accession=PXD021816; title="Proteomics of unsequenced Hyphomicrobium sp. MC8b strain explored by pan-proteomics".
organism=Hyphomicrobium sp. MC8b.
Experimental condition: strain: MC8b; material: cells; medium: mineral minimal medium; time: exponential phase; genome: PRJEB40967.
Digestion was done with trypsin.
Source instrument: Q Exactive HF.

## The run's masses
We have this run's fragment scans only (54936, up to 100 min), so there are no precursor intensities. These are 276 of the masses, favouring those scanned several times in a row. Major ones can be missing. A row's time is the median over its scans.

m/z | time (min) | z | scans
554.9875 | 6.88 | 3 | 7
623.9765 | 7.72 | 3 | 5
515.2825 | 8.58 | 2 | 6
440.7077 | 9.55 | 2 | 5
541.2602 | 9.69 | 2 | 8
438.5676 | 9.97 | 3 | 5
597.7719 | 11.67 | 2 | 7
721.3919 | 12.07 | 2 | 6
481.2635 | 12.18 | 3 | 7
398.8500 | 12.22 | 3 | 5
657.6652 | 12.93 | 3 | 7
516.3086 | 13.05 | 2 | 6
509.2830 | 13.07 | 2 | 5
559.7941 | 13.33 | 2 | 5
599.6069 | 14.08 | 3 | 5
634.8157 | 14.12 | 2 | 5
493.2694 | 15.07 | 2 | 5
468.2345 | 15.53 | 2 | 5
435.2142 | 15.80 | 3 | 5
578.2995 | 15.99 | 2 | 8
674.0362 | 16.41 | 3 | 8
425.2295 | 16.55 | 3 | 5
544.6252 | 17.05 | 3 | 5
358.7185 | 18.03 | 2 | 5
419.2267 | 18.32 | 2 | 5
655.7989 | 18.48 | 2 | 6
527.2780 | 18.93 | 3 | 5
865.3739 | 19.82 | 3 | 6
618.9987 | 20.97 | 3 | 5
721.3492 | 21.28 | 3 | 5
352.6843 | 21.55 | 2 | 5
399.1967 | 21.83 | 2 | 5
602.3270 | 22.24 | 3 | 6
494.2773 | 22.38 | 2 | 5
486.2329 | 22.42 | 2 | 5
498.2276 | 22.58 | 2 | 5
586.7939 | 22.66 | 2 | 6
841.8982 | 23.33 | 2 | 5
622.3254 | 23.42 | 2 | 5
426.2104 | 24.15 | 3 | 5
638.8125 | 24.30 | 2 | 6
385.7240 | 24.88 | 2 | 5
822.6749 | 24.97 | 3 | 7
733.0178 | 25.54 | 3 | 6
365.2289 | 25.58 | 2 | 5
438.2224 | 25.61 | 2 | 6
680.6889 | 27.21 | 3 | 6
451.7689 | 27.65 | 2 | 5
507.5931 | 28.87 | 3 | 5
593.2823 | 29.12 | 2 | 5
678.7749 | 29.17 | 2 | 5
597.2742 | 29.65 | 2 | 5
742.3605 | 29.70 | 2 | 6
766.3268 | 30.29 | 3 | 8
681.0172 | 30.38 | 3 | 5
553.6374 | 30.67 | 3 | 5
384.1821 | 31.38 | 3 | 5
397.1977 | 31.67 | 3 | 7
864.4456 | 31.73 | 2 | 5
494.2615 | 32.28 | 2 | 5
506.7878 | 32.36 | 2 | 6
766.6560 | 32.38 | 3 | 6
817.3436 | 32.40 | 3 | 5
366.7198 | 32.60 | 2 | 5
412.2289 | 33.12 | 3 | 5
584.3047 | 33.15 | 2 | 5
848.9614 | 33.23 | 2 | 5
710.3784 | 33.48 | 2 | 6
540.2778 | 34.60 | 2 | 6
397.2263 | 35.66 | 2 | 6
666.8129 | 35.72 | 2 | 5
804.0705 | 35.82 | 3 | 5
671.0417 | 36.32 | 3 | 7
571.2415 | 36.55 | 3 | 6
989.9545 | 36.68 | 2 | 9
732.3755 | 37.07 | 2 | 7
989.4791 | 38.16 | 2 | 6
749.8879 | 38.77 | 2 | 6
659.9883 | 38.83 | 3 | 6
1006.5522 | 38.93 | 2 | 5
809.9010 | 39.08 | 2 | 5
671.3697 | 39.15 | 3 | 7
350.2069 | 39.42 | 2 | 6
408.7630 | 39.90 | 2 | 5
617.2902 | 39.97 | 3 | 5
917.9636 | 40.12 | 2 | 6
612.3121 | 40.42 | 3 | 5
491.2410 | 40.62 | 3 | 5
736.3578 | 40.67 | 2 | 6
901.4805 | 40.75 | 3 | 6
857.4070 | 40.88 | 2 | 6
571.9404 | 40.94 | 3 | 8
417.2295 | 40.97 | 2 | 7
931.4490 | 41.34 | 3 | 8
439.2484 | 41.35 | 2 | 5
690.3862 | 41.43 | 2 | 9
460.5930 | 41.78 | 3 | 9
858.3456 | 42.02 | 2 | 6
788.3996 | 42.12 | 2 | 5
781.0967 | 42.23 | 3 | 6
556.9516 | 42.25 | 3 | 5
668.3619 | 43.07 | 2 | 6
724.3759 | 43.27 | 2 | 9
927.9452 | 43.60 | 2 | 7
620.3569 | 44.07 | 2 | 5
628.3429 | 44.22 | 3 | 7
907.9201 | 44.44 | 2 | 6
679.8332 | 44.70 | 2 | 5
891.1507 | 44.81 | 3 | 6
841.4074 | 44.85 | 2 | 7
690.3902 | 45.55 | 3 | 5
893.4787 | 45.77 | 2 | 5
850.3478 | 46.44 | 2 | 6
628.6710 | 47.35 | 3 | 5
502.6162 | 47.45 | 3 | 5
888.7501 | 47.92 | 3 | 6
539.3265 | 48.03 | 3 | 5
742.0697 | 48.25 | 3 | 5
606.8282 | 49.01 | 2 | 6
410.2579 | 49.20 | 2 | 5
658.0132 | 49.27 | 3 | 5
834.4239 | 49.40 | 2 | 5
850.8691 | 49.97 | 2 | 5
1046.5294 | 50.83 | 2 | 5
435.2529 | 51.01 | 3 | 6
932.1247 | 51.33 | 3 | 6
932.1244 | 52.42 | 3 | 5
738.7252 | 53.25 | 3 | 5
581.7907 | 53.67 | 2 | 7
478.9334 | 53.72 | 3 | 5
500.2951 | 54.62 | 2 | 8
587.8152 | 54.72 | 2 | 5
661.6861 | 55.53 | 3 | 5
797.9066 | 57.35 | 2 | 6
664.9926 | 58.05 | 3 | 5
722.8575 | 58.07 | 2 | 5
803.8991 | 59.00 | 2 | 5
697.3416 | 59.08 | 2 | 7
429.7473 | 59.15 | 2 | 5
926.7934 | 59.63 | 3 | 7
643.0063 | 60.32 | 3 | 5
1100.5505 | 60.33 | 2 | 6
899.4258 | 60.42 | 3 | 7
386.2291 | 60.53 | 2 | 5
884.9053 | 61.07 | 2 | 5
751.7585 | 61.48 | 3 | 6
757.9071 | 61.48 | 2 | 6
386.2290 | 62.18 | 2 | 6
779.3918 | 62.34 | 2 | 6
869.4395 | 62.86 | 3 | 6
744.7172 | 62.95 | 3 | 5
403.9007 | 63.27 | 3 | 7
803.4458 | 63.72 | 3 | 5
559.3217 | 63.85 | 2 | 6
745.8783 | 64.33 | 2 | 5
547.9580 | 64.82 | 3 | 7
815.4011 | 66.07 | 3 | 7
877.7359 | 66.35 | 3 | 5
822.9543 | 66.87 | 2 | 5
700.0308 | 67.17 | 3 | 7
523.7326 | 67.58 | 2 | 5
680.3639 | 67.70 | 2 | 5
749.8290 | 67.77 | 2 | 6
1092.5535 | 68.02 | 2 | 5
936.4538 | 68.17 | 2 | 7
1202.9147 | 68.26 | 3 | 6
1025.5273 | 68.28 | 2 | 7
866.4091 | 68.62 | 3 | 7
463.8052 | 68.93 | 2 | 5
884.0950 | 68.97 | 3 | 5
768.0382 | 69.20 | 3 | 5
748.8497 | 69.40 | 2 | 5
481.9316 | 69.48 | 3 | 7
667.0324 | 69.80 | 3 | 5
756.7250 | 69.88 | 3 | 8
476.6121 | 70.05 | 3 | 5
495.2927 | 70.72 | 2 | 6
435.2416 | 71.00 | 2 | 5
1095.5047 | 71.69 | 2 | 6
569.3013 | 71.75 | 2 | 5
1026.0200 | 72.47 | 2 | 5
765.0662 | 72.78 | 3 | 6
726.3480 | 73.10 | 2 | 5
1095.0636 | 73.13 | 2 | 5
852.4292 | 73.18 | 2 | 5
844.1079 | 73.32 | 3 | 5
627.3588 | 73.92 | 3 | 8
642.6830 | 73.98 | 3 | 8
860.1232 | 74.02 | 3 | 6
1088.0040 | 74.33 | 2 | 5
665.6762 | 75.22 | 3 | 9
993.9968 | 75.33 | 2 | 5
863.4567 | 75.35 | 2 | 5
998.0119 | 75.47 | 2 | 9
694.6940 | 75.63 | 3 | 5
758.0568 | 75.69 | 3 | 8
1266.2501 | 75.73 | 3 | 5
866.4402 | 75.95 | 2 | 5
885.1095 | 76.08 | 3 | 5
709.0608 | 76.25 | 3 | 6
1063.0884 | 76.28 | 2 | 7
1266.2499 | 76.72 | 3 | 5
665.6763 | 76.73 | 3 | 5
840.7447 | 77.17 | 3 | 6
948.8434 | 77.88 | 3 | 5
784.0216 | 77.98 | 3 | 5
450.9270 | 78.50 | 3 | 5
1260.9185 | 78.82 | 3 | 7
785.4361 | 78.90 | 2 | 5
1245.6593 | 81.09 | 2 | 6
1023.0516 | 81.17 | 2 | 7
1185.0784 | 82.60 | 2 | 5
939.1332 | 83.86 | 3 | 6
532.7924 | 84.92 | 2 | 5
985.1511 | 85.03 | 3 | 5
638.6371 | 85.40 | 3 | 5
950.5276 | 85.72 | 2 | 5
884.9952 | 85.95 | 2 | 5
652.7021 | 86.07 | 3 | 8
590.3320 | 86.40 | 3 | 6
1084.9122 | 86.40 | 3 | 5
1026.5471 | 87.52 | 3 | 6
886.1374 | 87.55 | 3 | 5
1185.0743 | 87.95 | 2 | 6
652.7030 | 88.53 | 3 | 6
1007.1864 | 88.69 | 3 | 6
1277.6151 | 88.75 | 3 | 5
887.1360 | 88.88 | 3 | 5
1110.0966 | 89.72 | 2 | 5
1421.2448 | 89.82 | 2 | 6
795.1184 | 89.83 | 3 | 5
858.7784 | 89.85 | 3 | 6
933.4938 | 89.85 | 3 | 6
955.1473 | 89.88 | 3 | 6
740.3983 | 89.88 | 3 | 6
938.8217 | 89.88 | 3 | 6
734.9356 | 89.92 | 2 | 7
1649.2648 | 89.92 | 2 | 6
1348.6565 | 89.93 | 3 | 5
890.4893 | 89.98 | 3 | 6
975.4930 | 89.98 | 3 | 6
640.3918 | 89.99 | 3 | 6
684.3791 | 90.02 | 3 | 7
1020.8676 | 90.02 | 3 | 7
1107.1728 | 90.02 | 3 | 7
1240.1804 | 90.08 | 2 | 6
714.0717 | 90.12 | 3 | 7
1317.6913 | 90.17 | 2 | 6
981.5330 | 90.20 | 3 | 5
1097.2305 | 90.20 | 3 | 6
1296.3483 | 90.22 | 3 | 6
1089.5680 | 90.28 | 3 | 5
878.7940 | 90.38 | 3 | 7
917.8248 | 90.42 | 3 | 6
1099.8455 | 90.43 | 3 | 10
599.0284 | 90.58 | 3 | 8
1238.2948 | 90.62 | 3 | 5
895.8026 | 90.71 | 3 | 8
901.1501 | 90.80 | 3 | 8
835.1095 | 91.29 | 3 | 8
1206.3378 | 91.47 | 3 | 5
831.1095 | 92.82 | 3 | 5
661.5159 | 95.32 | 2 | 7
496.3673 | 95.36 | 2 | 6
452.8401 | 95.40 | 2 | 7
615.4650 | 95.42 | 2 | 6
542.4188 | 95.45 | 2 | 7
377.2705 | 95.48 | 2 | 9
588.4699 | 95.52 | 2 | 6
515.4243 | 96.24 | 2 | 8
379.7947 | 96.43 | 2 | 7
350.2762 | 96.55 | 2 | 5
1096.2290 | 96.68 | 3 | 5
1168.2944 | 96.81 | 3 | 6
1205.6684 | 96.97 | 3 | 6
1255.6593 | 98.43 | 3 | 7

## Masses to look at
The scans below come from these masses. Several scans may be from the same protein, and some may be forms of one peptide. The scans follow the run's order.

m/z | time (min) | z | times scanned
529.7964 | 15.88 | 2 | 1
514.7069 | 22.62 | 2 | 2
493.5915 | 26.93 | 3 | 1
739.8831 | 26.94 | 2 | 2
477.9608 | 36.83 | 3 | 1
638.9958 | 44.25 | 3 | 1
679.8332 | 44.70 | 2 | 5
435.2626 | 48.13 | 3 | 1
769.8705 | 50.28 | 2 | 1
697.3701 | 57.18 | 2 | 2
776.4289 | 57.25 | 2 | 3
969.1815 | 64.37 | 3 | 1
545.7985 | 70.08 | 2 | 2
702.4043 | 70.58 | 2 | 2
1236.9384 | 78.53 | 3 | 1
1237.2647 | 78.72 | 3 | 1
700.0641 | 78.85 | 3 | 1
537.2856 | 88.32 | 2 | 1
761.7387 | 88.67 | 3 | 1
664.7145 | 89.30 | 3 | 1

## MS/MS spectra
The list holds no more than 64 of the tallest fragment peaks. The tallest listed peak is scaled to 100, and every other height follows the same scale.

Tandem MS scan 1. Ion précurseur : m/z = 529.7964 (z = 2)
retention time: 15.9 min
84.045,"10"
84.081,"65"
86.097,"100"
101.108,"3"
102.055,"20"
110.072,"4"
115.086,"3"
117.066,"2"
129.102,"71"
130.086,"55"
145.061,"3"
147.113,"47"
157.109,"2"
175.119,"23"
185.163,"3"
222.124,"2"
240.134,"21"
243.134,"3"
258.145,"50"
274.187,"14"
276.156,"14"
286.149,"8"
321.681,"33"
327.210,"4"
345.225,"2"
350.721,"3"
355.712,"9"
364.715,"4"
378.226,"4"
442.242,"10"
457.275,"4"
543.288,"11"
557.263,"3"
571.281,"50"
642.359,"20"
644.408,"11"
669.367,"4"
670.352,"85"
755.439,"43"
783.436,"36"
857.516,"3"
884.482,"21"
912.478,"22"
Fragment ions:
y1+ +K: 147.113
y2+ +E: 276.156
b3+ +IGR: 327.210
b4+ +D: 442.242
b5+ +E: 571.281
b5++: 286.149
b6+ +V: 670.352
b7+ +I: 783.436
b8+ +E: 912.478
y1-H2O+: 129.102
y1-NH3+: 130.086
y2-H2O+: 258.145
a5+: 543.288
a6+: 642.359
a7+: 755.439
a8+: 884.482
internal IE: 243.134
immonium E-H2O: 84.045
immonium K-NH3: 84.081
immonium L/I: 86.097
immonium K: 101.108
immonium E: 102.055
Best hit: IGRDEVIEK (fairly confident, 90%)

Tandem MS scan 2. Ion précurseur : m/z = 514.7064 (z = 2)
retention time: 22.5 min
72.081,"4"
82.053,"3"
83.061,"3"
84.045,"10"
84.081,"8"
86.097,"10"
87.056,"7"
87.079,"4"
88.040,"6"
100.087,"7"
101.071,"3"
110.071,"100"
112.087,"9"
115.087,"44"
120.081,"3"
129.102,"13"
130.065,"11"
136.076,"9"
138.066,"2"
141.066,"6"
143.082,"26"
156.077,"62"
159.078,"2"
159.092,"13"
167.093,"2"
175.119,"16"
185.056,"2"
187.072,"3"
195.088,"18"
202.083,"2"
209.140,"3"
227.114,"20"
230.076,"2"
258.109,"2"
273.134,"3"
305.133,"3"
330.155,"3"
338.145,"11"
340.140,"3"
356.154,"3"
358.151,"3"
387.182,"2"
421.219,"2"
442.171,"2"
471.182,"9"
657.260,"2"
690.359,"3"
Fragment ions:
y1+ +H: 156.077
y2+ +A: 227.114
y3+ +E: 356.154
y4+ +D: 471.182
y5+ +W: 657.260
b2+ +AA: 143.082
b3+ +D: 258.109
y1-H2O+: 138.066
y3-H2O+: 338.145
a2+: 115.087
internal AD-CO: 159.078
internal AD: 187.072
internal DN-CO: 202.083
internal DN: 230.076
immonium E-H2O: 84.045
immonium N: 87.056
immonium D: 88.040
immonium H: 110.071
immonium W: 159.092
Best hit: AADNWDEAH (confident, 99%)

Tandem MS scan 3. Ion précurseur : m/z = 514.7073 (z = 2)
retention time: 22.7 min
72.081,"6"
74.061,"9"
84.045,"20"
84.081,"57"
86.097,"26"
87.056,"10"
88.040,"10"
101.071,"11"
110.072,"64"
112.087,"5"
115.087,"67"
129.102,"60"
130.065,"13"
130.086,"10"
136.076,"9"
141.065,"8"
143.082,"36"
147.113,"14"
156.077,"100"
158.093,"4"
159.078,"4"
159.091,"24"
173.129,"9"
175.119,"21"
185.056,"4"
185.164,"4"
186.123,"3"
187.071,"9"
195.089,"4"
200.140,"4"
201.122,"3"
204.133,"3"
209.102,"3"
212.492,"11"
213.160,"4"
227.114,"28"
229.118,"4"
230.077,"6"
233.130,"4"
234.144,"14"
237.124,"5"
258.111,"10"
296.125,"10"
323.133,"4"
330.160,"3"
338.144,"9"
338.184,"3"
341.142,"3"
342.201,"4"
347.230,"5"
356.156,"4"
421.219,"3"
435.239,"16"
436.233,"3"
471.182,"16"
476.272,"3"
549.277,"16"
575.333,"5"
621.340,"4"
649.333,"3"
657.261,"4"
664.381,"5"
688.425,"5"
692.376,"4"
The same precursor as scan 2 and at about the same time. Recurring here: that scan's b2+, b3+, y1+, y2+, y3+, y4+ and y5+.
Fragment ions:
y1+ +H: 156.077
y2+ +A: 227.114
y3+ +E: 356.156
y4+ +D: 471.182
y5+ +W: 657.261
b2+ +AA: 143.082
b3+ +D: 258.111
y2-H2O+: 209.102
y3-H2O+: 338.144
a2+: 115.087
internal AD-CO: 159.078
internal AD: 187.071
internal DN: 230.077
immonium E-H2O: 84.045
immonium N: 87.056
immonium D: 88.040
immonium H: 110.072
immonium W: 159.091
Best hit: AADNWDEAH (confident, 99%)

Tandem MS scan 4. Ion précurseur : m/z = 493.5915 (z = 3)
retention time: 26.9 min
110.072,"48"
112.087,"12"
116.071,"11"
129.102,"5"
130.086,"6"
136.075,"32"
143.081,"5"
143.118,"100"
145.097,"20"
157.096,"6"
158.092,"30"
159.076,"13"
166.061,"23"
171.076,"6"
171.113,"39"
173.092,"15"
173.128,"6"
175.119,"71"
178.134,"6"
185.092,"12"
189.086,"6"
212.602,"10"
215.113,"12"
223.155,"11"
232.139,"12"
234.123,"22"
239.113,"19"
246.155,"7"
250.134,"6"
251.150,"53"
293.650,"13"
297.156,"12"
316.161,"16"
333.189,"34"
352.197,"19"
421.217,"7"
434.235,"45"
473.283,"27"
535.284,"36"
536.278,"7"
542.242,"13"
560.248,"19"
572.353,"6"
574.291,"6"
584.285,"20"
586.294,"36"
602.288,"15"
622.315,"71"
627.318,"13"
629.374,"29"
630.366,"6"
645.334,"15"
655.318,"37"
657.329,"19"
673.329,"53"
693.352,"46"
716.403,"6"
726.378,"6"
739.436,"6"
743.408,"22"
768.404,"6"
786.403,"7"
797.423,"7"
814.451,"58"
Fragment ions:
y1+ +R: 175.119
y2+ +G: 232.139
y3+ +T: 333.189
y4+ +T: 434.235
y5+ +T: 535.284
y6+ +S: 622.315
y7+ +A: 693.352
b2+ +IH: 251.150
b3+ +T: 352.197
b5+ +SY: 602.288
b6+ +A: 673.329
y1-NH3+: 158.092
y2-NH3+: 215.113
y3-NH3+: 316.161
b4-H2O+: 421.217
b5-H2O+: 584.285
b6-H2O+: 655.318
b7-H2O+: 768.404
a2+: 223.155
a6+: 645.334
internal AS: 159.076
internal TS-H2O: 171.076
internal TS: 189.086
internal HT: 239.113
immonium H: 110.072
immonium R-NH3: 112.087
immonium Y: 136.075
Best hit: IHTSYALASTTTGR (confident, 99%)

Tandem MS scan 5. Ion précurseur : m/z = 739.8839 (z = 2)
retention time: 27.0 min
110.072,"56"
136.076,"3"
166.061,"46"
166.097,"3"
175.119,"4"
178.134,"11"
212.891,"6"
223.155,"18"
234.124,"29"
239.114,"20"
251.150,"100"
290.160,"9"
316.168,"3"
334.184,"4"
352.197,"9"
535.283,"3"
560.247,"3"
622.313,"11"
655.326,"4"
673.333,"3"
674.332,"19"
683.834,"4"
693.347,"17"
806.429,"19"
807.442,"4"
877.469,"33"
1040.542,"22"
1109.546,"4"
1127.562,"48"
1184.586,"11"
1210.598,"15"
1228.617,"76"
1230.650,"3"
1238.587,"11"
Same neutral mass as scan 4, in a different charge state and at about the same time. Recurring here: that scan's b2+, b3+, b6+, y1+, y5+, y6+ and y7+.
Fragment ions:
y1+ +R: 175.119
y5+: 535.283
y6+ +S: 622.313
y7+ +A: 693.347
y8+ +L: 806.429
y9+ +A: 877.469
y10+ +Y: 1040.542
y11+ +S: 1127.562
y12+ +T: 1228.617
b2+ +IH: 251.150
b3+ +T: 352.197
b6+ +SYA: 673.333
y3-NH3+: 316.168
y11-H2O+: 1109.546
y12-H2O+: 1210.598
y13-H2O++: 674.332
b3-H2O+: 334.184
b6-H2O+: 655.326
a2+: 223.155
internal HT: 239.114
immonium H: 110.072
immonium Y: 136.076
Best hit: IHTSYALASTTTGR (confident, 99%)

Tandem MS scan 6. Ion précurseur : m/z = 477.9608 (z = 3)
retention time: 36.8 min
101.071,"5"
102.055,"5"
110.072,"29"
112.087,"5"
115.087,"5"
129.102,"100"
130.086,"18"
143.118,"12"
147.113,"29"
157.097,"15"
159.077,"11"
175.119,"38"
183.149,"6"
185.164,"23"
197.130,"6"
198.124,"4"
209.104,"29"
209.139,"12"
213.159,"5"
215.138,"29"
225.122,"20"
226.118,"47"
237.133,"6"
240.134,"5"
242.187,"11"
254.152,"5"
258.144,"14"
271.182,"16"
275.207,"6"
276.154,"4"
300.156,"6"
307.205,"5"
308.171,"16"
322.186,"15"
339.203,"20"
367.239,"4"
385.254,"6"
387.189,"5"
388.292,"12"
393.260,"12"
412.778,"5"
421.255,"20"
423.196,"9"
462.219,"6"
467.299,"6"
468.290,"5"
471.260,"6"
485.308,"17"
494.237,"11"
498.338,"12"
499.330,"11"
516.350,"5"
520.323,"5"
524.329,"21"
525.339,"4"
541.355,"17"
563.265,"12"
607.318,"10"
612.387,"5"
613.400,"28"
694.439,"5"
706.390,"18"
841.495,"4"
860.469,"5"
Fragment ions:
y1+ +K: 147.113
y2+ +K: 275.207
y3+ +L: 388.292
y4+ +Q: 516.350
y5+ +P: 613.400
y5++: 307.205
b2+ +VL: 213.159
b4+ +AH: 421.255
b5+ +V: 520.323
b7+ +AD: 706.390
y1-H2O+: 129.102
y1-NH3+: 130.086
y4-H2O+: 498.338
a2+: 185.164
a4+: 393.260
internal ADI: 300.156
internal AHV: 308.171
internal LAH: 322.186
internal IPQ: 339.203
internal HVAD: 423.196
internal PQLK: 467.299
immonium Q: 101.071
immonium H: 110.072
Best hit: VLAHVADIPQLKK (confident, 99%)
Likely co-fragmented peptide: VGADKVALITGEEK, 3+, precursor 477.27. Ions: b2+ 157.097, y2+ 276.154, y4+ 462.219, b5+ 471.260, y5+ 563.265, y8+ 860.469

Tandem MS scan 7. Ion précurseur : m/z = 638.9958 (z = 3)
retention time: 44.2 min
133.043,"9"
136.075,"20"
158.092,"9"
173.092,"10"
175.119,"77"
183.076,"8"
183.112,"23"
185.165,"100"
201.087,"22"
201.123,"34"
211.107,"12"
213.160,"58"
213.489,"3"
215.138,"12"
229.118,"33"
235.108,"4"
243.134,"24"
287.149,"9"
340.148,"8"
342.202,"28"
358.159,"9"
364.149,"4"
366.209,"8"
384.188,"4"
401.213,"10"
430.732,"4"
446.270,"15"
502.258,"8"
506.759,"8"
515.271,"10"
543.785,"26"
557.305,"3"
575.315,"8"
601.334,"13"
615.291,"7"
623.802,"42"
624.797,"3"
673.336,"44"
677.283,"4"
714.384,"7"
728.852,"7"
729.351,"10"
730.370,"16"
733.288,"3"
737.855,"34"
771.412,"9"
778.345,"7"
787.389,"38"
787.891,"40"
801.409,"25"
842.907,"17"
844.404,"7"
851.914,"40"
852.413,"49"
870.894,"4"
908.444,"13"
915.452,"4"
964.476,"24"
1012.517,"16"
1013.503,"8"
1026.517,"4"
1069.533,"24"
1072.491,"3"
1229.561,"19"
Fragment ions:
y1+ +R: 175.119
y4+ +SAL: 446.270
y5+ +E: 575.315
y6++ +R: 366.209
y10++: 515.271
y11++ +G: 543.785
y12++ +C[+57.0215]: 623.802
y13++ +V: 673.336
y14++ +E: 737.855
y15++ +V: 787.389
y16++ +E: 851.914
y17++ +L: 908.444
b2+ +VL: 213.160
b3+ +E: 342.202
y1-NH3+: 158.092
y5-H2O+: 557.305
y6-NH3+: 714.384
y7-NH3+: 771.412
y10-NH3+: 1012.517
y10-NH3++: 506.759
y11-NH3+: 1069.533
y12-NH3+: 1229.561
y12-NH3++: 615.291
y14-H2O++: 728.852
y14-NH3++: 729.351
y16-H2O++: 842.907
a2+: 185.165
internal EV-CO: 201.123
internal EV-H2O: 211.107
internal LE-CO: 215.138
internal EV: 229.118
internal LE: 243.134
internal EVE-H2O: 340.148
internal EVE: 358.159
immonium C(cam): 133.043
y15++ iso1: 787.891
y16++ iso1: 852.413
Best hit: VLEVEVC[+57.0215]GPGSGRESALR (confident, 99%)

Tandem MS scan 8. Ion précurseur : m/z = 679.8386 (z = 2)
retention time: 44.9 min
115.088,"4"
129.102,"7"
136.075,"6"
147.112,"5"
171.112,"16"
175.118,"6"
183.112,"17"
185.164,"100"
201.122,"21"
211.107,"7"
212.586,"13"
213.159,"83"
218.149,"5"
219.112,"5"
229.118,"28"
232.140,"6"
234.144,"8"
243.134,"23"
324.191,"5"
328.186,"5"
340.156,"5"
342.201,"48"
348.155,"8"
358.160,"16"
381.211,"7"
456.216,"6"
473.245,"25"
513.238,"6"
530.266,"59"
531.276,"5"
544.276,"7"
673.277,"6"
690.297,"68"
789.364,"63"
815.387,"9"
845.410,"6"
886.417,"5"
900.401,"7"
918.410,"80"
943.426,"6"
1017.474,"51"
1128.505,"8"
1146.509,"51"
Compared with scan 7, this peptide measures about 556.30 Da lighter. Recurring here: that scan's b2+, b3+ and y1+.
Fragment ions:
y1+ +R: 175.118
y2+ +G: 232.140
y5+ +PGS: 473.245
y6+ +G: 530.266
y7+ +C[+57.0215]: 690.297
y8+ +V: 789.364
y9+ +E: 918.410
y10+ +V: 1017.474
y11+ +E: 1146.509
b2+ +VL: 213.159
b3+ +E: 342.201
y5-NH3+: 456.216
y6-NH3+: 513.238
y7-NH3+: 673.277
y9-H2O+: 900.401
y11-H2O+: 1128.505
b3-H2O+: 324.191
a2+: 185.164
internal EV-CO: 201.122
internal EV-H2O: 211.107
internal EV: 229.118
internal LE: 243.134
internal VEV: 328.186
internal EVE: 358.160
Best hit: VLEVEVC[+57.0215]GPGSGR (confident, 99%)

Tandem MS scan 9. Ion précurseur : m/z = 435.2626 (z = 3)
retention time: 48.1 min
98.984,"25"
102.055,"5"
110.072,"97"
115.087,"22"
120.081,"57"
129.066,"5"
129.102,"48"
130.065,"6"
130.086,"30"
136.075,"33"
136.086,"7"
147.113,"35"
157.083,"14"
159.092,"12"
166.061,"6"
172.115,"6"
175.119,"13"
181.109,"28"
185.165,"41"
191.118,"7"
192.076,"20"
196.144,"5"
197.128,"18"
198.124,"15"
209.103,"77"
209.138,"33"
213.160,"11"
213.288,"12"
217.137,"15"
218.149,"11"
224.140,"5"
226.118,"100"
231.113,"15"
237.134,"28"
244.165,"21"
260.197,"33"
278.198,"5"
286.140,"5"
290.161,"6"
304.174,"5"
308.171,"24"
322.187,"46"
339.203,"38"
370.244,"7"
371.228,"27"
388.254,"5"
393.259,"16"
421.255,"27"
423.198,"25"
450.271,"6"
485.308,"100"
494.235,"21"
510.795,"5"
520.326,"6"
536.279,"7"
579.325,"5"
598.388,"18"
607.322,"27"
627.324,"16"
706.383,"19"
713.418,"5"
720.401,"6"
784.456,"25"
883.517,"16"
Relative to scan 6, the neutral mass is about 128.09 Da lighter. The peaks in common include that scan's b2+, b4+, b5+, b7+ and y1+. Moved by the same mass: scan 6's y3+ to 260.197 (y2+ here), y4+ to 388.254 (y3+ here), y5+ to 485.308 (y4+ here).
Fragment ions:
y1+ +K: 147.113
y2+ +L: 260.197
y3+ +Q: 388.254
y4+ +P: 485.308
y5+ +I: 598.388
y6+ +D: 713.418
y7+ +A: 784.456
y8+ +V: 883.517
y9++ +H: 510.795
b2+ +VL: 213.160
b4+ +AH: 421.255
b5+ +V: 520.326
b7+ +AD: 706.383
y1-H2O+: 129.102
y1-NH3+: 130.086
y3-H2O+: 370.244
y3-NH3+: 371.228
a2+: 185.165
a4+: 393.259
internal VAD: 286.140
internal AHV: 308.171
internal LAH: 322.187
internal IPQ: 339.203
internal HVAD: 423.198
immonium H: 110.072
Best hit: VLAHVADIPQLK (confident, 99%)

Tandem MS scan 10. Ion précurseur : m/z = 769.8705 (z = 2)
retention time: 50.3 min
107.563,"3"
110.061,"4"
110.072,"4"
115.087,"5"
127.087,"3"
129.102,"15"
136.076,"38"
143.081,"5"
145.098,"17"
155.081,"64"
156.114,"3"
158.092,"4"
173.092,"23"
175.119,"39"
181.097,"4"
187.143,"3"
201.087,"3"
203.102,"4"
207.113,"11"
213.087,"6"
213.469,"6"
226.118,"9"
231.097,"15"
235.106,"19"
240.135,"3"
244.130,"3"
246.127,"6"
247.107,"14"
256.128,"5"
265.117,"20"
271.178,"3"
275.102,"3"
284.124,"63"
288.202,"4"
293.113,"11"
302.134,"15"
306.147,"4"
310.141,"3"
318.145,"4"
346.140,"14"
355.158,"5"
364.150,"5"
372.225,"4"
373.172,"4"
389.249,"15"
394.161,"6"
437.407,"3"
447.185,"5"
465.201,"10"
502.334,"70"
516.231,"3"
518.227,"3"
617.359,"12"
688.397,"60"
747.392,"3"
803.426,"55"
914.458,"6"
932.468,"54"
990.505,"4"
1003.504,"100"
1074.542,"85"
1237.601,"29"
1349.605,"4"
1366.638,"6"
Fragment ions: none made
Best hit: not identified

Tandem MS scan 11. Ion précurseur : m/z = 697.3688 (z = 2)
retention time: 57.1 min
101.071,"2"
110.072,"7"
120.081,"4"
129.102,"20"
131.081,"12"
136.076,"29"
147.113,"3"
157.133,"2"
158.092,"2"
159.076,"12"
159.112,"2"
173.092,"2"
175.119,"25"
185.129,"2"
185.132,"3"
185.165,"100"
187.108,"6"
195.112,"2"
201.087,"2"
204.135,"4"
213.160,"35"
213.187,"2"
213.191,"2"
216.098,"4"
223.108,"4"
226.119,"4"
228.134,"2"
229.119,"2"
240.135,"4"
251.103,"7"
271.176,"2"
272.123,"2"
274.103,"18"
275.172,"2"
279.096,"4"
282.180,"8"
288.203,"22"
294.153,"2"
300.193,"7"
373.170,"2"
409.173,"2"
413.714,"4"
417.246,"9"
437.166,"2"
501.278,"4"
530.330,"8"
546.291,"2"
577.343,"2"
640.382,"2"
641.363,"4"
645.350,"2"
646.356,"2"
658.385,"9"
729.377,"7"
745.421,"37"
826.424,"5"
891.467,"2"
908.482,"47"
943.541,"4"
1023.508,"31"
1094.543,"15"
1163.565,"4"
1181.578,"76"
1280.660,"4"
Fragment ions:
y1+ +R: 175.119
y2+ +L: 288.203
y3+ +E: 417.246
y4+ +I: 530.330
y5+ +Q: 658.385
y6+ +S: 745.421
y7+ +Y: 908.482
y8+ +D: 1023.508
y9+ +A: 1094.543
y10+ +S: 1181.578
y11+ +V: 1280.660
b2+ +LV: 213.160
b3+ +S: 300.193
y1-NH3+: 158.092
y2-NH3+: 271.176
y5-H2O+: 640.382
y5-NH3+: 641.363
y10-H2O+: 1163.565
b3-H2O+: 282.180
a2+: 185.165
internal SA-CO: 131.081
internal SA: 159.076
internal VS-CO: 159.112
internal VS: 187.108
internal SQ: 216.098
internal YS-CO: 223.108
internal YS: 251.103
internal SAD: 274.103
internal DY: 279.096
internal VSAD: 373.170
internal SADY: 437.166
immonium Q: 101.071
immonium Y: 136.076
Best hit: LVSADYSQIELR (confident, 99%)

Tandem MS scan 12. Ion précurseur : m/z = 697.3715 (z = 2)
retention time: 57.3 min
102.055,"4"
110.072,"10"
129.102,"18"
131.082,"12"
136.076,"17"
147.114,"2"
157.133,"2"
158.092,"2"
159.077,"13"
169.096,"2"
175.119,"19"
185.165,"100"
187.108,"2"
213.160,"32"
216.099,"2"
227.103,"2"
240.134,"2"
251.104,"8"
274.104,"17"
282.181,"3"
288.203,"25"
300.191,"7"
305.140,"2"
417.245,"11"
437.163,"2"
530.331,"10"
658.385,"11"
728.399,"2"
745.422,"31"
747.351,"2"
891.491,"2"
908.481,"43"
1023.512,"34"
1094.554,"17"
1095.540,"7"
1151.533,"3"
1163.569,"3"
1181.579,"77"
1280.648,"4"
Same precursor as scan 11 and at about the same time. Recurring here: that scan's y4+, y5+, y6+, y7+, y8+, y9+, y10+ and y11+.
Fragment ions:
y1+ +R: 175.119
y2+ +L: 288.203
y3+ +E: 417.245
y4+ +I: 530.331
y5+ +Q: 658.385
y6+ +S: 745.422
y7+ +Y: 908.481
y8+ +D: 1023.512
y9+ +A: 1094.554
y10+ +S: 1181.579
y11+ +V: 1280.648
b2+ +LV: 213.160
b3+ +S: 300.191
y1-NH3+: 158.092
y6-NH3+: 728.399
y10-H2O+: 1163.569
b3-H2O+: 282.181
a2+: 185.165
internal SA-CO: 131.082
internal SA: 159.077
internal VS-H2O: 169.096
internal VS: 187.108
internal SQ: 216.099
internal YS: 251.104
internal SAD: 274.104
internal SADY: 437.163
immonium E: 102.055
immonium Y: 136.076
Best hit: LVSADYSQIELR (confident, 99%)

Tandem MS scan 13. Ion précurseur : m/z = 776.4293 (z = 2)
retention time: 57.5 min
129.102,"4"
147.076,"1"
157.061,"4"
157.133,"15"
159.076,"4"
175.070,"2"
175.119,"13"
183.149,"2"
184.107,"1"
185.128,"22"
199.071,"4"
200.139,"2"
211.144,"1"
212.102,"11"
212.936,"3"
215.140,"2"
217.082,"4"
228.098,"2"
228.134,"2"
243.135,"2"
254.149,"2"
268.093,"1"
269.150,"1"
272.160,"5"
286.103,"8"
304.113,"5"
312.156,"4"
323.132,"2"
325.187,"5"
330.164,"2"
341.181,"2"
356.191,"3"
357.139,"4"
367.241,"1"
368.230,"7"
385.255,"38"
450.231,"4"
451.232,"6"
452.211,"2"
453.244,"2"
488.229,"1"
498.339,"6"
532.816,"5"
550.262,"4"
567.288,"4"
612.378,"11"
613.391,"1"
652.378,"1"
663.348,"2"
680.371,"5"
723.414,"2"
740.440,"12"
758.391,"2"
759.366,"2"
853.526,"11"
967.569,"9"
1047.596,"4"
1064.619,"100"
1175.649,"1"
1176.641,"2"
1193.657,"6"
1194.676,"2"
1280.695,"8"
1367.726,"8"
Fragment ions: none made
Best hit: none found

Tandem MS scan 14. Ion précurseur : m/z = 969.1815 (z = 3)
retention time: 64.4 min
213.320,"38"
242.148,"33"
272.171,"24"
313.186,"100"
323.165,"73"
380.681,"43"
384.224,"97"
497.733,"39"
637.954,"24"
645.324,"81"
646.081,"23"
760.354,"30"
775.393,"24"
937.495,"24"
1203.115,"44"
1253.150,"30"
Fragment ions:
y2+ +PR: 272.171
y5+ +GC[+57.0215]R: 645.324
y5++: 323.165
y6+ +N[+0.9840]: 760.354
y6++: 380.681
y8++ +PH: 497.733
b3+ +ALQ: 313.186
b4+ +A: 384.224
y21-NH3++: 1203.115
internal LQ: 242.148
Best hit: ALQAVGFQITSIRDVTPIPHN[+0.9840]GC[+57.0215]RPR with an M+1 precursor (tentative, 60%)

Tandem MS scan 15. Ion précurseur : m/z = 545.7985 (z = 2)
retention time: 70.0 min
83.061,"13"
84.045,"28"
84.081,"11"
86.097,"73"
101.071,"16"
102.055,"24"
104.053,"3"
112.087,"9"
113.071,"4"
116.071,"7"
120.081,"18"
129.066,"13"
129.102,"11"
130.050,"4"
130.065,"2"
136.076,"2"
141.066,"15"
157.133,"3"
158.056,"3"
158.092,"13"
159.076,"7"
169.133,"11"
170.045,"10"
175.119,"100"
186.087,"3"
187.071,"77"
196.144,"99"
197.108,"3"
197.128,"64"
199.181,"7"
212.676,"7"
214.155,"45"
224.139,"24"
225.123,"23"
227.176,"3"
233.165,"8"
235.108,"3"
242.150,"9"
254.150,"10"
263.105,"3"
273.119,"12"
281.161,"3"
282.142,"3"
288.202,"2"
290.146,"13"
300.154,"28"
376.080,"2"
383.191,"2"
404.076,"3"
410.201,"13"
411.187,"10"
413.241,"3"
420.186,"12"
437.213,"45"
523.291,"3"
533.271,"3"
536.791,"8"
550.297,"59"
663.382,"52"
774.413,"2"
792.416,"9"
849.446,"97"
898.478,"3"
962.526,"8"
Fragment ions:
y1+ +R: 175.119
y2+ +D: 290.146
y3+ +F: 437.213
y4+ +L: 550.297
y5+ +L: 663.382
y7+ +GE: 849.446
y8+ +L: 962.526
b2+ +QL: 242.150
y1-NH3+: 158.092
y2-NH3+: 273.119
y3-NH3+: 420.186
y4-NH3+: 533.271
y6-H2O+: 774.413
b2-H2O+: 224.139
b2-NH3+: 225.123
b3-H2O+: 281.161
b3-NH3+: 282.142
b4-H2O+: 410.201
b4-NH3+: 411.187
b5-H2O+: 523.291
a1+: 101.071
a2+: 214.155
prec-H2O++: 536.791
internal GE-CO: 159.076
internal GE: 187.071
internal LL-CO: 199.181
internal LL: 227.176
internal LGE: 300.154
internal LGEL: 413.241
immonium E-H2O: 84.045
immonium L/I: 86.097
immonium E: 102.055
immonium R-NH3: 112.087
immonium F: 120.081
Best hit: QLGELLFDR (confident, 99%)

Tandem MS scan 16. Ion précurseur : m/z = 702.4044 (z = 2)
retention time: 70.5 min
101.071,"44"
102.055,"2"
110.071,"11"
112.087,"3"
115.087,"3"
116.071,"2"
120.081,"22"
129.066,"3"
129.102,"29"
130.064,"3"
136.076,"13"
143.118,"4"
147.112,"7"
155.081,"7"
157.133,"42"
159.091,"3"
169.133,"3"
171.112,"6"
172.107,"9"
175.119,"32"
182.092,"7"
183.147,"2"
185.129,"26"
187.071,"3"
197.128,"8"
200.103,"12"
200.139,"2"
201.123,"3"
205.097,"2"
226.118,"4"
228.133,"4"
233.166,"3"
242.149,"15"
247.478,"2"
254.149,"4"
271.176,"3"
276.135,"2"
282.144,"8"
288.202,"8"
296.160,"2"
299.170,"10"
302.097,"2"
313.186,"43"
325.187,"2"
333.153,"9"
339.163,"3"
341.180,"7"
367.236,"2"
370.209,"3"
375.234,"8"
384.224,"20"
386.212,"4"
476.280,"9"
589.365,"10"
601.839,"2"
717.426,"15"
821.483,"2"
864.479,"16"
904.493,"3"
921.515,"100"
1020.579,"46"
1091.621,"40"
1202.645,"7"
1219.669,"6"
Fragment ions:
y1+ +R: 175.119
y2+ +I: 288.202
y3+ +S: 375.234
y4+ +T: 476.280
y5+ +I: 589.365
y6+ +Q: 717.426
y8+ +GF: 921.515
y9+ +V: 1020.579
y10+ +A: 1091.621
y11+ +Q: 1219.669
b2+ +AL: 185.129
b3+ +Q: 313.186
b4+ +A: 384.224
y2-NH3+: 271.176
y8-NH3+: 904.493
y11-NH3+: 1202.645
b3-NH3+: 296.160
a2+: 157.133
internal AV-CO: 143.118
internal AV: 171.112
internal QA-CO: 172.107
internal QA: 200.103
internal SI: 201.123
internal GF: 205.097
internal AVG: 228.133
internal LQ: 242.149
internal FQ: 276.135
internal QAV: 299.170
internal GFQ: 333.153
immonium Q: 101.071
immonium R-NH3: 112.087
immonium F: 120.081
Best hit: ALQAVGFQITSIR (confident, 99%)

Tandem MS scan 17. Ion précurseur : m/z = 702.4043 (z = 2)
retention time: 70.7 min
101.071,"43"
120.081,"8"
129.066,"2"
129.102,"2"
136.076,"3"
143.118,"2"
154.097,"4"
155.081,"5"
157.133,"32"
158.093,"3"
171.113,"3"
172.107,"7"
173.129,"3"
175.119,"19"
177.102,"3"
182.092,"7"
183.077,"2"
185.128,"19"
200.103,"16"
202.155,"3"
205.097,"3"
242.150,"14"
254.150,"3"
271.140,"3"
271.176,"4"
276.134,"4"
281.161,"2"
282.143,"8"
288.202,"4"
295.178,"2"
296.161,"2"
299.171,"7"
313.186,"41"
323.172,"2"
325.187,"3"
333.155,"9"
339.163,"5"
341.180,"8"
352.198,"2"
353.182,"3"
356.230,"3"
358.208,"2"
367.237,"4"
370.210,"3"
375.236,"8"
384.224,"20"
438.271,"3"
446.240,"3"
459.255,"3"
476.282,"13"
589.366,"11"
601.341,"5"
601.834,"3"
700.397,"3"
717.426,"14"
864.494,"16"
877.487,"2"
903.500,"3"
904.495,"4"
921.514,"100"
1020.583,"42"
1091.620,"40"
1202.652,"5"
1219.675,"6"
Same precursor as scan 16 and at about the same time. Shared peaks include that scan's y3+, y4+, y5+, y6+, y8+, y9+, y10+ and y11+.
Fragment ions:
y1+ +R: 175.119
y2+ +I: 288.202
y3+ +S: 375.236
y4+ +T: 476.282
y5+ +I: 589.366
y6+ +Q: 717.426
y7+ +F: 864.494
y8+ +G: 921.514
y9+ +V: 1020.583
y10+ +A: 1091.620
y11+ +Q: 1219.675
b2+ +AL: 185.128
b3+ +Q: 313.186
b4+ +A: 384.224
y1-NH3+: 158.093
y2-NH3+: 271.176
y3-NH3+: 358.208
y4-NH3+: 459.255
y6-NH3+: 700.397
y8-H2O+: 903.500
y8-NH3+: 904.495
y11-NH3+: 1202.652
y11-H2O++: 601.341
y11-NH3++: 601.834
b3-H2O+: 295.178
b3-NH3+: 296.161
a2+: 157.133
a4+: 356.230
internal AV-CO: 143.118
internal AV: 171.113
internal QA-CO: 172.107
internal GF-CO: 177.102
internal QA: 200.103
internal GF: 205.097
internal LQ: 242.150
internal FQ: 276.134
internal QAV: 299.171
internal GFQ: 333.155
internal GFQI: 446.240
immonium Q: 101.071
immonium F: 120.081
Best hit: ALQAVGFQITSIR (confident, 99%)

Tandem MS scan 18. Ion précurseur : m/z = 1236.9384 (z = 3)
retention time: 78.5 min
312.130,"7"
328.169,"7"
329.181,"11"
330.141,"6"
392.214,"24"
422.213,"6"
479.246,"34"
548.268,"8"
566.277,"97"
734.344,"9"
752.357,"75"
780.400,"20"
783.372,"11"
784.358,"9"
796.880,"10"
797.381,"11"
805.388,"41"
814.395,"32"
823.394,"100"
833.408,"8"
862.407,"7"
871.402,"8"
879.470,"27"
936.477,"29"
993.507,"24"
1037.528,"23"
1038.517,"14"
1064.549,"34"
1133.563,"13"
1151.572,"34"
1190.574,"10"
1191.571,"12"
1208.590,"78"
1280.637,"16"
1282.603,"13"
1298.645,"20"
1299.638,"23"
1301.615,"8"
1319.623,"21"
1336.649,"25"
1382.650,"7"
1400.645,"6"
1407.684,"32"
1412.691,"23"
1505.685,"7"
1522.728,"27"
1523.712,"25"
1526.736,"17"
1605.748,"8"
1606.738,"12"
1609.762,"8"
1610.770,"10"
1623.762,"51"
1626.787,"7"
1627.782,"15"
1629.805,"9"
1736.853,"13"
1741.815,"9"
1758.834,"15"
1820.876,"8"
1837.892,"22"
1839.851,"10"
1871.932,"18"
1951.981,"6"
Fragment ions:
y4+: 392.214
y5+ +S: 479.246
y6+ +S: 566.277
y7+ +W: 752.357
y8+ +A: 823.394
y9+ +I: 936.477
y10+ +T: 1037.528
y12+ +GN: 1208.590
y13+ +Q: 1336.649
y14+ +A: 1407.684
y16+ +TD: 1623.762
y17+ +I: 1736.853
y18+ +T: 1837.892
b3+ +NIT: 329.181
b8+: 780.400
b9+ +V: 879.470
b10+ +N: 993.507
b11+ +A: 1064.549
b12+ +S: 1151.572
b13+ +F: 1298.645
b14+ +N: 1412.691
b15+ +N: 1526.736
b16+ +T: 1627.782
b16++: 814.395
b17+ +M: 1758.834
y6-H2O+: 548.268
y7-H2O+: 734.344
y8-H2O+: 805.388
y12-H2O+: 1190.574
y12-NH3+: 1191.571
y13-NH3+: 1319.623
y15-NH3+: 1505.685
y16-H2O+: 1605.748
y16-NH3+: 1606.738
y18-NH3+: 1820.876
b12-H2O+: 1133.563
b13-H2O+: 1280.637
b16-H2O+: 1609.762
b16-NH3+: 1610.770
b17-NH3++: 871.402
internal NNT-H2O: 312.130
internal NNT: 330.141
internal AHVN: 422.213
b13+ iso1: 1299.638
Best hit: NITSGVAHVNASFNNTMITITDAQGNTIAWSSSGTK (confident, 99%)

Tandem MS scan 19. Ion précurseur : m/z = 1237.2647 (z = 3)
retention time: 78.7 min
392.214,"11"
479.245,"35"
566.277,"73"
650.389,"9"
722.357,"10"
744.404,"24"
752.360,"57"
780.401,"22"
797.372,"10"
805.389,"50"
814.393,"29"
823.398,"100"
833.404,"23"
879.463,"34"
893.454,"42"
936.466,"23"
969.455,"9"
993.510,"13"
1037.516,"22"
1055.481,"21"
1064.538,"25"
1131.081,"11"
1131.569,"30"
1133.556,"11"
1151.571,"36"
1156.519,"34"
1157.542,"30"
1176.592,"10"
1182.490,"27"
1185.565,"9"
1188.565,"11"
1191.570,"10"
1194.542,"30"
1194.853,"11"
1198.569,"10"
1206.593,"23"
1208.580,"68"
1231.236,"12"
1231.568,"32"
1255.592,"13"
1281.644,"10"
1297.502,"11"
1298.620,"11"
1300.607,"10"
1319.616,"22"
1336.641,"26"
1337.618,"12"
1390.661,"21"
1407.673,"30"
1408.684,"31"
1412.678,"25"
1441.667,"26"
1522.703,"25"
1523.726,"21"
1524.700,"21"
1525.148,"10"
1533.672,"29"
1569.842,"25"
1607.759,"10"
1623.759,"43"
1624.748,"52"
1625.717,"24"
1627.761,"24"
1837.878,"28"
Fragment ions:
y4+: 392.214
y5+ +S: 479.245
y6+ +S: 566.277
y7+ +W: 752.360
y8+ +A: 823.398
y9+ +I: 936.466
y10+ +T: 1037.516
y12+ +GN: 1208.580
y13+ +Q: 1336.641
y14+ +A: 1407.673
y15+ +D: 1522.703
y16+ +T: 1623.759
y18+ +TI: 1837.878
b8+: 780.401
b9+ +V: 879.463
b10+ +N: 993.510
b11+ +A: 1064.538
b12+ +S: 1151.571
b13+ +F: 1298.620
b14+ +N: 1412.678
b16+ +NT: 1627.761
b16++: 814.393
y8-H2O+: 805.389
y12-NH3+: 1191.570
y13-NH3+: 1319.616
y14-NH3+: 1390.661
y29-H2O++: 1524.700
b12-H2O+: 1133.556
b13-NH3+: 1281.644
prec-NH3+++: 1231.236
prec-NH3+++ iso1: 1231.568
y14+ iso1: 1408.684
Best hit: NITSGVAHVNASFNNTMITITDAQGNTIAWSSSGTK with an M+1 precursor (leaning, 80%)

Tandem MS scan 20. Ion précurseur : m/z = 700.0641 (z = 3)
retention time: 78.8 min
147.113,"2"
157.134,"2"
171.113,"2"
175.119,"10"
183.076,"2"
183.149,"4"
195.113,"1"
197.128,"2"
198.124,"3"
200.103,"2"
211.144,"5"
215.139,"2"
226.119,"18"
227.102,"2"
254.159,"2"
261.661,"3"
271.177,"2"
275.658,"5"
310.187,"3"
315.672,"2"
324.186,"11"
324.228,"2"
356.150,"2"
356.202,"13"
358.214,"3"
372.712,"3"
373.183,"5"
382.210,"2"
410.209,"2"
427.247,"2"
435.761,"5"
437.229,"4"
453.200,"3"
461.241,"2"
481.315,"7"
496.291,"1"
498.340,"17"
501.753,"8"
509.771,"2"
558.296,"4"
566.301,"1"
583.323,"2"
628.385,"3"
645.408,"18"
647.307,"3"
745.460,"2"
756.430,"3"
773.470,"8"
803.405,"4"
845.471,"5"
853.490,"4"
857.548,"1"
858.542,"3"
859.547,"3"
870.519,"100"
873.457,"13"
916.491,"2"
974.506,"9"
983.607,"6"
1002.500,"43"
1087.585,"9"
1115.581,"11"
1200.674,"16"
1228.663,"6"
Fragment ions:
y1+ +R: 175.119
y4+ +PLI: 498.340
y5+ +F: 645.408
y6+ +Q: 773.470
y7+ +P: 870.519
y7++: 435.761
y8+ +I: 983.607
b2+ +AQ: 200.103
b3+ +R: 356.202
b5++ +PP: 275.658
b6++ +P: 324.186
b7++ +P: 372.712
b8+ +E: 873.457
b8++: 437.229
b9+ +E: 1002.500
b9++: 501.753
b10+ +L: 1115.581
b10++: 558.296
b11+ +I: 1228.663
y2-NH3+: 271.177
y4-NH3+: 481.315
y5-NH3+: 628.385
y7-NH3+: 853.490
y7-NH3++: 427.247
b2-NH3+: 183.076
b6-NH3++: 315.672
a9+: 974.506
a10+: 1087.585
a11+: 1200.674
internal IP-CO: 183.149
internal PP: 195.113
internal PQ-CO: 198.124
internal IP: 211.144
internal PQ: 226.119
internal PE: 227.102
internal RP: 254.159
internal LIP: 324.228
internal FPL: 358.214
internal PPEE: 453.200
internal PQFPL: 583.323
internal PPPPEE: 647.307
Best hit: AQRPPPPEELIPQFPLIR (confident, 99%)

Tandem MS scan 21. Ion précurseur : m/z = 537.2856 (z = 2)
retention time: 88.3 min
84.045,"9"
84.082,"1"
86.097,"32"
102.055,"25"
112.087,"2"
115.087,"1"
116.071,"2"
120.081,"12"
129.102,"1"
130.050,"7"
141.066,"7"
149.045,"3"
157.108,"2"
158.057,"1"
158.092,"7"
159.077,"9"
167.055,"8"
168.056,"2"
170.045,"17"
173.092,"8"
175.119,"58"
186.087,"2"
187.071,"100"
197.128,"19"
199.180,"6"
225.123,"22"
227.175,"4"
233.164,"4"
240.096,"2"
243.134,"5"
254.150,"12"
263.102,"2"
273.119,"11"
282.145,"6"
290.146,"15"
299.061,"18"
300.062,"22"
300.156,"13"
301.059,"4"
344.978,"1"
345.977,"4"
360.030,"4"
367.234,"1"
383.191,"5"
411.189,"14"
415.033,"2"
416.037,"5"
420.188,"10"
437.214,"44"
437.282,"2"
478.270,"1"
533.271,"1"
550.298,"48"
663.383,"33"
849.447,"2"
Relative to scan 15, the neutral mass is about 17.03 Da lighter. Shared peaks include scan 15's y1+, y2+, y3+, y4+, y5+ and y7+. Shifted by that mass: that scan's b2+ to 225.123.
Fragment ions:
y1+ +R: 175.119
y2+ +D: 290.146
y3+ +F: 437.214
y4+ +L: 550.298
y5+ +L: 663.383
y7+ +GE: 849.447
b2+ +[-17.0265]-QL: 225.123
b3+ +G: 282.145
b4+ +E: 411.189
y1-H2O+: 157.108
y1-NH3+: 158.092
y2-NH3+: 273.119
y3-NH3+: 420.188
y4-NH3+: 533.271
a1+: 84.045
a2+: 197.128
a3+: 254.150
a4+: 383.191
internal GE-CO: 159.077
internal GE: 187.071
internal LL-CO: 199.180
internal LL: 227.175
internal EL: 243.134
internal FD: 263.102
internal LGE: 300.156
immonium L/I: 86.097
immonium E: 102.055
immonium R-NH3: 112.087
immonium F: 120.081
Best hit: [-17.0265]-QLGELLFDR (confident, 99%)

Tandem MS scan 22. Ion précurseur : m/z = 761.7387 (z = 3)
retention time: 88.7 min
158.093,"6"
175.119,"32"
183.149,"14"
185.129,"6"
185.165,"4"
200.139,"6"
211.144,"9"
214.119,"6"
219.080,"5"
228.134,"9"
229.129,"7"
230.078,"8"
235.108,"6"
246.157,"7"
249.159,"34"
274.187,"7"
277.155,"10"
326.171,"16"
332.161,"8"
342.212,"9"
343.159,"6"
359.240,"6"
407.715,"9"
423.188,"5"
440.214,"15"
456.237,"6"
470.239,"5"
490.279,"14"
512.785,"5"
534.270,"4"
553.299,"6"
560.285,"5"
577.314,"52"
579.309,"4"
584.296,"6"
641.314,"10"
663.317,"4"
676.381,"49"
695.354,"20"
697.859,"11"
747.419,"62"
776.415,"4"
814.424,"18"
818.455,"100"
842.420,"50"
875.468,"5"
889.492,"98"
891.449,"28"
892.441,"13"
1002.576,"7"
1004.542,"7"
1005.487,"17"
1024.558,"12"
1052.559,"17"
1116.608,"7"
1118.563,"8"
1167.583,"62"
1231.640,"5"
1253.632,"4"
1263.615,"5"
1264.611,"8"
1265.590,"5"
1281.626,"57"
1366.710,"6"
Fragment ions:
y1+ +R: 175.119
y2+ +A: 246.157
y3+ +L: 359.240
y4+ +M: 490.279
y5+ +S: 577.314
y6+ +V: 676.381
y7+ +A: 747.419
y8+ +A: 818.455
y9+ +A: 889.492
y10+ +L: 1002.576
y12+ +DN: 1231.640
b5+: 695.354
b6+ +F: 842.420
b7++ +P: 470.239
b8+ +L: 1052.559
b9+ +D: 1167.583
b9++: 584.296
b10+ +N: 1281.626
b10++: 641.314
b11++ +L: 697.859
y1-NH3+: 158.093
y2-NH3+: 229.129
y3-NH3+: 342.212
y5-NH3+: 560.285
b10-H2O+: 1263.615
b10-NH3+: 1264.611
a6+: 814.424
a8+: 1024.558
a10+: 1253.632
internal PL-CO: 183.149
internal LA: 185.129
internal NL-CO: 200.139
internal PL: 211.144
internal AAA: 214.119
internal SM: 219.080
internal NL: 228.134
internal DN: 230.078
internal PLD: 326.171
internal SML: 332.161
internal LDN: 343.159
internal PLDN: 440.214
internal PLDNL: 553.299
Best hit: FVYREFPLDNLAAAVSMLAR (confident, 99%)

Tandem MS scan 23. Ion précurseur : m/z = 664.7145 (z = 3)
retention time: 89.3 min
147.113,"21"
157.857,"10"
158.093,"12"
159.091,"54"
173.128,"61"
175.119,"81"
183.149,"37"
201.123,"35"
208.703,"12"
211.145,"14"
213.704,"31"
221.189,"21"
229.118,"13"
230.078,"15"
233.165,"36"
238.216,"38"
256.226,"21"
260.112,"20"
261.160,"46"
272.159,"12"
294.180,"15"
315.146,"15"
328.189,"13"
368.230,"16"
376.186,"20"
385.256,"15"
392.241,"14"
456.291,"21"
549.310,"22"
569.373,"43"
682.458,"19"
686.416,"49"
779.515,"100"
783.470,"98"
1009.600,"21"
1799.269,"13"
Fragment ions:
y1+ +R: 175.119
y3+ +PI: 385.256
y4+ +A: 456.291
y5+ +L: 569.373
y6+ +L: 682.458
y7+ +P: 779.515
y9+ +TE: 1009.600
b2+ +SI: 201.123
y1-NH3+: 158.093
y3-NH3+: 368.230
a2+: 173.128
internal PL-CO: 183.149
internal PL: 211.145
internal AVT: 272.159
internal WQ: 315.146
immonium W: 159.091
Best hit: SIWQALNAVTEPLLAPIR (fairly confident, 90%)

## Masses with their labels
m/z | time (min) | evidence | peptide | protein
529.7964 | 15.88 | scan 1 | IGRDEVIEK | polA
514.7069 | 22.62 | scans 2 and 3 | AADNWDEAH | a variant or close relative of polA
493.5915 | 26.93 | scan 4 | IHTSYALASTTTGR | polA
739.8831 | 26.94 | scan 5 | IHTSYALASTTTGR | polA
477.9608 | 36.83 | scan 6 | VLAHVADIPQLKK | polA
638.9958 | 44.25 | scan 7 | VLEVEVC[+57.0215]GPGSGRESALR | rpsK
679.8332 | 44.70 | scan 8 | VLEVEVC[+57.0215]GPGSGR | rpsK
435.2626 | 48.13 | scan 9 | VLAHVADIPQLK | polA
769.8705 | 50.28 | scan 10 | not assigned | -
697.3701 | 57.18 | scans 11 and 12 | LVSADYSQIELR | polA
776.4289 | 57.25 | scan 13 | not assigned | -
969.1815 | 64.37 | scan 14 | ALQAVGFQITSIRDVTPIPHN[+0.9840]GC[+57.0215]RPR with an M+1 precursor (uncertain) | rpsK, if the peptide is right
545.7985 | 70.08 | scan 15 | QLGELLFDR | polA
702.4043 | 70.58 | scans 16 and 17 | ALQAVGFQITSIR | rpsK
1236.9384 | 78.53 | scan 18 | NITSGVAHVNASFNNTMITITDAQGNTIAWSSSGTK | rpsK
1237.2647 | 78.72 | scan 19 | NITSGVAHVNASFNNTMITITDAQGNTIAWSSSGTK with an M+1 precursor (uncertain) | rpsK, if the peptide is right
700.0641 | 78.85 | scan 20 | AQRPPPPEELIPQFPLIR | a variant or close relative of polA
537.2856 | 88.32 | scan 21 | [-17.0265]-QLGELLFDR | polA
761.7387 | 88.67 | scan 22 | FVYREFPLDNLAAAVSMLAR | -
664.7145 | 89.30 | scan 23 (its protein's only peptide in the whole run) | SIWQALNAVTEPLLAPIR | YggT family protein (N0BGK5) (rests on one peptide)

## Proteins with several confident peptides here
- Scans 1, 2, 3, 4, 5, 6, 9, 11, 12, 15, 20 and 21: 8 peptides of DNA polymerase I (polA, A0A1I7NPU7, Hyphomicrobium facile) or of its close relatives.
- Scans 7, 8, 16, 17 and 18: 4 peptides of Small ribosomal subunit protein uS11 (rpsK, A0A1I7NCS8, Hyphomicrobium facile). These scans cover residues 19-54 and 85-115 of its 133 residues. Scans 14 and 19 may belong here too.